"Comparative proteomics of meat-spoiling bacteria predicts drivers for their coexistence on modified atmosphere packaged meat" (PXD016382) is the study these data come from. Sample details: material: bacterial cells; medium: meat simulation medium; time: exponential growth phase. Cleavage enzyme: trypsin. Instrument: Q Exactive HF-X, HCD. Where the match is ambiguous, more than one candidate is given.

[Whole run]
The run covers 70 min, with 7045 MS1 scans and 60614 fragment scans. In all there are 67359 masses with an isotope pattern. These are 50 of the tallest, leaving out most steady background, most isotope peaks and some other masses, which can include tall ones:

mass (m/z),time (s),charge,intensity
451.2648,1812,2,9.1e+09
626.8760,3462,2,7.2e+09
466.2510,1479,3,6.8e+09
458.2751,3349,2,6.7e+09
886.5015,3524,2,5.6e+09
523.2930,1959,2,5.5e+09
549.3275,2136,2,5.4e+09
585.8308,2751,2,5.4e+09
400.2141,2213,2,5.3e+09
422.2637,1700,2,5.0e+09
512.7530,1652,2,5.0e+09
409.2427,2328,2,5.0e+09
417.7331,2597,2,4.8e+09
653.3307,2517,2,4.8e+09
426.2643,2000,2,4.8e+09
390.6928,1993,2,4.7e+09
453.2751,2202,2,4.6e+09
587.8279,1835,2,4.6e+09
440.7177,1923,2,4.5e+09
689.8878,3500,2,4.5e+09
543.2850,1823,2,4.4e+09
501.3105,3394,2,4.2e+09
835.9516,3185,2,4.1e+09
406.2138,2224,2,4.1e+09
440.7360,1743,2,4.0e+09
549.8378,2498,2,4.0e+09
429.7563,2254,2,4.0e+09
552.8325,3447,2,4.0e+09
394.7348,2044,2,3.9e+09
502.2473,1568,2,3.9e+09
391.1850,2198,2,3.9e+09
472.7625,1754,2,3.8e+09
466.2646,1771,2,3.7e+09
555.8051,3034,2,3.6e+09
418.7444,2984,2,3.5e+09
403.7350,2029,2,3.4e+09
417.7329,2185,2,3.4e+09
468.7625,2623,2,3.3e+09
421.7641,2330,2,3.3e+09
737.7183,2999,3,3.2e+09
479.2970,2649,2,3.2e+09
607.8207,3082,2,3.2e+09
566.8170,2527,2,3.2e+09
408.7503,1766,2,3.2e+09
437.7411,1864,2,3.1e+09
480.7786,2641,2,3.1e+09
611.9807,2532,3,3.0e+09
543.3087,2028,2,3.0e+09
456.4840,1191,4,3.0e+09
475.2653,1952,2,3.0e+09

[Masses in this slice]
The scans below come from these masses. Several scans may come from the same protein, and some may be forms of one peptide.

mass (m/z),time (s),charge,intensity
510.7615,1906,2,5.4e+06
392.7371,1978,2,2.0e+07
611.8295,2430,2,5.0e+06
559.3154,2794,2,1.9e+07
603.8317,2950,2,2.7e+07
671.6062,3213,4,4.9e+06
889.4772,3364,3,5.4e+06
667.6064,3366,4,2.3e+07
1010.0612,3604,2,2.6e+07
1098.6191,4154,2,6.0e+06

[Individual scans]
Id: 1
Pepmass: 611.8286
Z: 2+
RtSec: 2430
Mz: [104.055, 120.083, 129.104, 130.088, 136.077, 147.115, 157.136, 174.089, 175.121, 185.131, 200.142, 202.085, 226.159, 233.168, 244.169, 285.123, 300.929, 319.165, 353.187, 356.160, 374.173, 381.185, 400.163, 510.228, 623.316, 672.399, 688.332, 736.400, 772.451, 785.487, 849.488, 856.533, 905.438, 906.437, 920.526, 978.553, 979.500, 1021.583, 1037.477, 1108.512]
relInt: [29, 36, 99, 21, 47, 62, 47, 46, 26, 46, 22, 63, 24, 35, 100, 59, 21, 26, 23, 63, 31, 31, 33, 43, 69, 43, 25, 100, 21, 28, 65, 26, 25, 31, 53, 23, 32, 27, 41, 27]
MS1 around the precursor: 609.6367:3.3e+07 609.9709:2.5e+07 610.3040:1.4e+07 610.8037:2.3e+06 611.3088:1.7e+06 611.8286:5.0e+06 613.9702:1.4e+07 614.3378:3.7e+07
Best candidate: NSTAIILEM(+15.99)SK
ID confidence: 99%
Source protein: 3-dehydroquinate dehydratase (C122C_0605, A0ABM9V0M5)
Fragment assignments:
ion	m/z
M immonium	104.055
y1-H2O	129.104
y1-NH3	130.088
y1	147.115
internal AI-CO	157.136
a2	174.089
internal AI	185.131
b2	202.085
b3-H2O	285.123
b4-H2O	356.160
b4	374.173
y3	381.185
y4	510.228
y5	623.316
y6-CH4SO	672.399
y6	736.400
y7-CH4SO	785.487
y7	849.488
y8	920.526
y9	1021.583

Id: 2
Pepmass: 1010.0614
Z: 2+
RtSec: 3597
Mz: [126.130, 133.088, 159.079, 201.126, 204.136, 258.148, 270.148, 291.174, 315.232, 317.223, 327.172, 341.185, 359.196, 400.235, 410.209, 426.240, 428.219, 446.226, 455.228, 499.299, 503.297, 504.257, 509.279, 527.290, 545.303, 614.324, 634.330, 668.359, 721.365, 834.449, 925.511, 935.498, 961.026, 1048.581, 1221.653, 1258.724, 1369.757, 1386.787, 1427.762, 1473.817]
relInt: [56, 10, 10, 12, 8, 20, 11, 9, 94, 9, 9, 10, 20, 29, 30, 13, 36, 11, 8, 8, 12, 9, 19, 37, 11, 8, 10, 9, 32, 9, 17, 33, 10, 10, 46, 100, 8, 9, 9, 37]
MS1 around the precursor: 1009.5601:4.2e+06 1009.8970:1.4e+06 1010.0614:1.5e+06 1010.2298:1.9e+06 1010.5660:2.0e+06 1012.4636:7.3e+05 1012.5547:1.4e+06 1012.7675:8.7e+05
Best candidate: SAVTSVSQPLITISMGELGK as its M+1 isotope
ID confidence: 99%
Source protein: 3-dehydroquinate dehydratase (C122C_0605, A0ABM9V0M5)
Fragment assignments:
ion	m/z
b2	159.079
internal VT	201.126
y2	204.136
b3	258.148
y3	317.223
b4-H2O	341.185
b4	359.196
internal SQPL	426.240
b5-H2O	428.219
b5	446.226
b6-H2O	527.290
b6	545.303
b7-H2O	614.324
y6	634.330
y7	721.365
y8	834.449
y9	935.498
y10	1048.581
y12	1258.724
y13-NH3	1369.757
y13	1386.787
y14	1473.817

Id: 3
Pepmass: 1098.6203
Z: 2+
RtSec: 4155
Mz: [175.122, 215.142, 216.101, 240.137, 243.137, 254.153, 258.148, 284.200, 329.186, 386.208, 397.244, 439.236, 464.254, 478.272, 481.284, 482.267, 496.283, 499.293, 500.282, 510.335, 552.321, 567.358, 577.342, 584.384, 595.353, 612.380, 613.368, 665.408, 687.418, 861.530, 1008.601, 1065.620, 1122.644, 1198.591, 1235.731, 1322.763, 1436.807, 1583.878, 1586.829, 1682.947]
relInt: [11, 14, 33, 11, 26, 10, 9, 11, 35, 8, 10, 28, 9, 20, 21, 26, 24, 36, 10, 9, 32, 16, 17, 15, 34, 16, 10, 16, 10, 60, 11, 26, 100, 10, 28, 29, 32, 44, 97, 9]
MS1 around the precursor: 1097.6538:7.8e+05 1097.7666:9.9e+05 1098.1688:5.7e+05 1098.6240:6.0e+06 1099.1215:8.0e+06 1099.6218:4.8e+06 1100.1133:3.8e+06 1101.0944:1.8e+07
Best candidate: ELIGTVFNSIGGFPVILTYR
ID confidence: 99%
Source protein: 3-dehydroquinate dehydratase (C122C_0605, A0ABM9V0M5)
Fragment assignments:
ion	m/z
y1	175.122
a2	215.142
internal GTV-H2O	240.137
b2	243.137
internal GTV	258.148
internal LIG	284.200
y3	439.236
b5-H2O	496.283
y4	552.321
b6-H2O	595.353
b6	613.368
y5	665.408
internal PVILTY	687.418
y7	861.530
y8	1008.601
y9	1065.620
y10	1122.644
y11	1235.731
y12	1322.763
y13	1436.807
y14	1583.878
y15	1682.947

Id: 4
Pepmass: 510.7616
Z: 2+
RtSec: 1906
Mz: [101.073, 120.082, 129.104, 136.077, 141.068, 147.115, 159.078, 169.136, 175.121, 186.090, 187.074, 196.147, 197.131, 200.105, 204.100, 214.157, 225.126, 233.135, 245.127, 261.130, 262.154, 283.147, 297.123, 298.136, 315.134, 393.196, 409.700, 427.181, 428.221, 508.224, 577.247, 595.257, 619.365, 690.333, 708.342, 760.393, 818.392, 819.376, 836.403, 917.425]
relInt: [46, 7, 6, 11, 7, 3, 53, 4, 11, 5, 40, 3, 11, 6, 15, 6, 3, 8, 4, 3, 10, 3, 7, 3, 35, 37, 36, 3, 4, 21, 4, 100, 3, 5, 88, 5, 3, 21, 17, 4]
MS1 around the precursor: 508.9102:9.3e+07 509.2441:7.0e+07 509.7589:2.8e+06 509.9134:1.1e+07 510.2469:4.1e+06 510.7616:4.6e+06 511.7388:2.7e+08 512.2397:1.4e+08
Best candidate: M(+15.99)LAEIDNAK
ID confidence: 90%
Source protein: 3-dehydroquinate dehydratase (C122C_0605, A0ABM9V0M5)
Fragment assignments:
ion	m/z
y1-H2O	129.104
y1	147.115
a2	233.135
b2	261.130
y7	760.393

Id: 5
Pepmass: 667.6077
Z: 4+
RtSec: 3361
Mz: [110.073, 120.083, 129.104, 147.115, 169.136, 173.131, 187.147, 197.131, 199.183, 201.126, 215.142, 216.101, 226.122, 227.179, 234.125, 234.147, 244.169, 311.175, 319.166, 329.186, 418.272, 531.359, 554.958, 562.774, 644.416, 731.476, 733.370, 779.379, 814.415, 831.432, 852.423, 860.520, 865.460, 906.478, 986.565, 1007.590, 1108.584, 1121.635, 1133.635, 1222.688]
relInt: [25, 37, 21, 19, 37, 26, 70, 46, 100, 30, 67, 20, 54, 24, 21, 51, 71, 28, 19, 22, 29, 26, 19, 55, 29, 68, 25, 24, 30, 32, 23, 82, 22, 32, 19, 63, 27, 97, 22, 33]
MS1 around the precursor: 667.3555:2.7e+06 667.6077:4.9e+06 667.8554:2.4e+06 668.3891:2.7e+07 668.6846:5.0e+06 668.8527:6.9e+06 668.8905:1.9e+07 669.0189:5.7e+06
Best candidate: IIDAAHEVGVPVILSYHDFNMTPK as its M+1 isotope
ID confidence: 90%
Source protein: 3-dehydroquinate dehydratase (C122C_0605, A0ABM9V0M5)
Fragment assignments:
ion	m/z
H immonium	110.073
F immonium	120.083
y1-H2O	129.104
y1	147.115
a2	199.183
b2	227.179
y2	244.169
b6++	311.175
y12++	733.370
y14++	831.432
b9	906.478

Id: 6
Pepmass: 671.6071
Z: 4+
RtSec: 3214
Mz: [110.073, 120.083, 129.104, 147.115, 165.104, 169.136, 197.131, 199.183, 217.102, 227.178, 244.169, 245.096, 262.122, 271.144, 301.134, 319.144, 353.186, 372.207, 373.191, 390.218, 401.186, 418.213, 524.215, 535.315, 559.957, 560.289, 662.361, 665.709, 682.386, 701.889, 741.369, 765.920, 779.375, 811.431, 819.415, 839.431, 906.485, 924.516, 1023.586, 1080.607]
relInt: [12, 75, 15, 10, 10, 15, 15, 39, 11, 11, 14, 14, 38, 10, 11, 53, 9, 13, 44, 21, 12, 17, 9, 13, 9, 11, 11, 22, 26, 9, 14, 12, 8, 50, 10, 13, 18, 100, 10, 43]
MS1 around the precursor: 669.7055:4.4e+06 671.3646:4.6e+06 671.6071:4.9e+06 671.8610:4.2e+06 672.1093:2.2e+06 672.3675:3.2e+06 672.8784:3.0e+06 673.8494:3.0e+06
Best candidate: IIDAAHEVGVPVILSYHDFNM(+15.99)TPK as its M+1 isotope
ID confidence: 80%
Source protein: 3-dehydroquinate dehydratase (C122C_0605, A0ABM9V0M5), if the peptide is right
Fragment assignments:
ion	m/z
H immonium	110.073
F immonium	120.083
y1-H2O	129.104
y1	147.115
a2	199.183
b2	227.178
y2	244.169
y14+++	559.957
y14+++ isotope	560.289
y12++	741.369
y22+++	819.415
y14++	839.431
b9	906.485

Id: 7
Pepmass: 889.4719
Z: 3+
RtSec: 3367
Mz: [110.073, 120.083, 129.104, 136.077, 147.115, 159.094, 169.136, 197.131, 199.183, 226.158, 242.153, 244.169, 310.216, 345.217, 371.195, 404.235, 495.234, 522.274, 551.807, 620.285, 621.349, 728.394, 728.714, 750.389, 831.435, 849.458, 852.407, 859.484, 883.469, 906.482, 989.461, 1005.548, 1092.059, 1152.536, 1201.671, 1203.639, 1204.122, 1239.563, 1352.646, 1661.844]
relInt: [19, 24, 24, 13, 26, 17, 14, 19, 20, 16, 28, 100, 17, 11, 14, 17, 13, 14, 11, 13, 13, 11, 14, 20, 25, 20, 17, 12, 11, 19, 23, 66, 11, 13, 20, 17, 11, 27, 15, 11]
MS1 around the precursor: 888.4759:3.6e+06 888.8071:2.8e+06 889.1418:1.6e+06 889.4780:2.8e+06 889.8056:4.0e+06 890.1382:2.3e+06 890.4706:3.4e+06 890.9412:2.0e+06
Best candidate: IIDAAHEVGVPVILSYHDFNMTPK
ID confidence: 99%
Source protein: 3-dehydroquinate dehydratase (C122C_0605, A0ABM9V0M5)
Fragment assignments:
ion	m/z
H immonium	110.073
F immonium	120.083
y1-H2O	129.104
Y immonium	136.077
y1	147.115
internal VP-CO	169.136
internal VP	197.131
a2	199.183
y2-H2O	226.158
y2	244.169
internal PVI	310.216
y3	345.217
internal IDAA	371.195
y8++	495.234
b11++	551.807
y10++	620.285
b6	621.349
b7	750.389
y14++	831.435
b8	849.458
y7	852.407
precursor-H2O+++	883.469
b9	906.482
y8	989.461
b10	1005.548
y19++	1092.059
y9	1152.536
b12	1201.671
y10	1239.563
y11	1352.646
y14	1661.844

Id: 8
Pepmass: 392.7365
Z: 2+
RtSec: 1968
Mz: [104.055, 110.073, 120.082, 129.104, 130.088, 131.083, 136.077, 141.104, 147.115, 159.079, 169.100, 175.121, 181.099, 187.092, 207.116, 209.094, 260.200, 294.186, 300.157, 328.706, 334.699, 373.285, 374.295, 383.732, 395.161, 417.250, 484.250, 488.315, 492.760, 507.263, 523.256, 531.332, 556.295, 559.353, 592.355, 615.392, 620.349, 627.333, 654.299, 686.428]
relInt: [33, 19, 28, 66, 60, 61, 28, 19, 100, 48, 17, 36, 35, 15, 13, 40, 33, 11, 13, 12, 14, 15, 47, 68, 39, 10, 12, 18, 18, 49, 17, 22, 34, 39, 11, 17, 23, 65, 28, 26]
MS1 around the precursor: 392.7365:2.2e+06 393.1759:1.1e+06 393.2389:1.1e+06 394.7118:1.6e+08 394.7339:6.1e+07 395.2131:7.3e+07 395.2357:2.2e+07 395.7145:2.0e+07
Best candidate: QPADIIK
ID confidence: 99%
Source protein: 3-dehydroquinate dehydratase (C122C_0605, A0ABM9V0M5)
Fragment assignments:
ion	m/z
y1-H2O	129.104
y1-NH3	130.088
y1	147.115
b2-NH3	209.094
y2	260.200
internal ADI	300.157
y6++	328.706
y3	373.285
precursor-H2O++	383.732
b4-NH3	395.161
y4	488.315
b5-H2O	507.263
y5	559.353
b6-H2O	620.349

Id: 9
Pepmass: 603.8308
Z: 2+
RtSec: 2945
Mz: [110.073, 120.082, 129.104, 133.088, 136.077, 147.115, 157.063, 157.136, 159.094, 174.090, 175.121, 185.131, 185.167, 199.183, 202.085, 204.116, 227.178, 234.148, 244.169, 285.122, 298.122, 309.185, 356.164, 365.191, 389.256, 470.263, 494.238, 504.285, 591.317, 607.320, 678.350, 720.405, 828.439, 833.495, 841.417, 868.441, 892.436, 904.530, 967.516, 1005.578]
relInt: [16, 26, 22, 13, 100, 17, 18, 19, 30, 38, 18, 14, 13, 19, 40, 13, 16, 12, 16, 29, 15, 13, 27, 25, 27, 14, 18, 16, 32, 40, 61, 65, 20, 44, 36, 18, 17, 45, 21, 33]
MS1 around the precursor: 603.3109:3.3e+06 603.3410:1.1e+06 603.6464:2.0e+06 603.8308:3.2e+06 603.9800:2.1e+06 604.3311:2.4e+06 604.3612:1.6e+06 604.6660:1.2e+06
Against scan 1, the neutral mass is about 16.00 Da lighter. Shared peaks include that scan's b2 and y1. Moved by the same mass: that scan's y3 to 365.191, y4 to 494.238, y5 to 607.320, y6 to 720.405, y7 to 833.495.
Best candidate: NSTAIILEMSK
ID confidence: 99%
Source protein: 3-dehydroquinate dehydratase (C122C_0605, A0ABM9V0M5)
Fragment assignments:
ion	m/z
y1-H2O	129.104
y1	147.115
a2	174.090
b2	202.085
y2	234.148
b3-H2O	285.122
b4-H2O	356.164
y3	365.191
y4	494.238
y5	607.320
y6	720.405
y7	833.495
y8	904.530
y9	1005.578
Likely co-fragmented peptide: LANIHFDGVYSSDLTR, 3+, precursor 603.31. Ions: y1 175.121, b2 185.131, y3 389.256, y4 504.285, y5 591.317, y6 678.350, y7 841.417, b8 868.441, b9 967.516

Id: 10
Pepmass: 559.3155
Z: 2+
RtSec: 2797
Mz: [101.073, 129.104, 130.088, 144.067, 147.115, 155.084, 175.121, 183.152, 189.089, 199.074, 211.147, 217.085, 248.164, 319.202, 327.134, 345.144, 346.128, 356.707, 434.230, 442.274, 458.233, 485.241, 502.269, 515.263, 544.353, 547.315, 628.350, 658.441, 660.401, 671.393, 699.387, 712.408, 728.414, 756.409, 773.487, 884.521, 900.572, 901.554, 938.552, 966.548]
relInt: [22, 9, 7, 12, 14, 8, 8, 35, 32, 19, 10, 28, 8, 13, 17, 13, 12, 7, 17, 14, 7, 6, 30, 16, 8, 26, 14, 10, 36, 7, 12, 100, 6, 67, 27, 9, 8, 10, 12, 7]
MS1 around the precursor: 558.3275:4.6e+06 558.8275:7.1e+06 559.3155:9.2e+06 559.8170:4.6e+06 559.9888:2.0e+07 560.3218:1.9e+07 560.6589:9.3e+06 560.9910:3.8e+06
Best candidate: DTQLLLDATK
ID confidence: 99%
Source protein: 3-dehydroquinate dehydratase (C122C_0605, A0ABM9V0M5)
Fragment assignments:
ion	m/z
Q immonium	101.073
y1-H2O	129.104
y1-NH3	130.088
y1	147.115
a2	189.089
b2-H2O	199.074
b2	217.085
y2	248.164
y3	319.202
b3-H2O	327.134
b3	345.144
y4	434.230
y8-H2O++	442.274
b4	458.233
y5	547.315
y6	660.401
y7	773.487
y8-NH3	884.521
y8	901.554
Likely co-fragmented peptide: RTGAEIAGPIPLPTER, 3+, precursor 559.99. Ions: y1 175.121, y4 502.269, b5 515.263, b6 628.350, b7 699.387, y6 712.408, b8 756.409, b10 966.548

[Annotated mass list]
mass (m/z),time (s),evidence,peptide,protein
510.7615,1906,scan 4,M(+15.99)LAEIDNAK,3-dehydroquinate dehydratase (A0ABM9V0M5)
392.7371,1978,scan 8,QPADIIK,3-dehydroquinate dehydratase (A0ABM9V0M5)
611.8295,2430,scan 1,NSTAIILEM(+15.99)SK,3-dehydroquinate dehydratase (A0ABM9V0M5)
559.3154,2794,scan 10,DTQLLLDATK,3-dehydroquinate dehydratase (A0ABM9V0M5)
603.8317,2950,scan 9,NSTAIILEMSK,3-dehydroquinate dehydratase (A0ABM9V0M5)
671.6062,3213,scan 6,IIDAAHEVGVPVILSYHDFNM(+15.99)TPK as its M+1 isotope (uncertain),"3-dehydroquinate dehydratase (A0ABM9V0M5), if the peptide is right"
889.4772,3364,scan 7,IIDAAHEVGVPVILSYHDFNMTPK,3-dehydroquinate dehydratase (A0ABM9V0M5)
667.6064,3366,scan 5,IIDAAHEVGVPVILSYHDFNMTPK as its M+1 isotope,3-dehydroquinate dehydratase (A0ABM9V0M5)
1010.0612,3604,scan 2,SAVTSVSQPLITISMGELGK as its M+1 isotope,3-dehydroquinate dehydratase (A0ABM9V0M5)
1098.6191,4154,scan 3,ELIGTVFNSIGGFPVILTYR,3-dehydroquinate dehydratase (A0ABM9V0M5)

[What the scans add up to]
- Scans 1, 2, 3, 4, 5, 7, 8, 9 and 10: 7 peptides of 3-dehydroquinate dehydratase (C122C_0605, A0ABM9V0M5). These scans cover residues 86-94, 111-130, 176-217 and 227-256 of its 296 residues. Scan 6 may belong here too.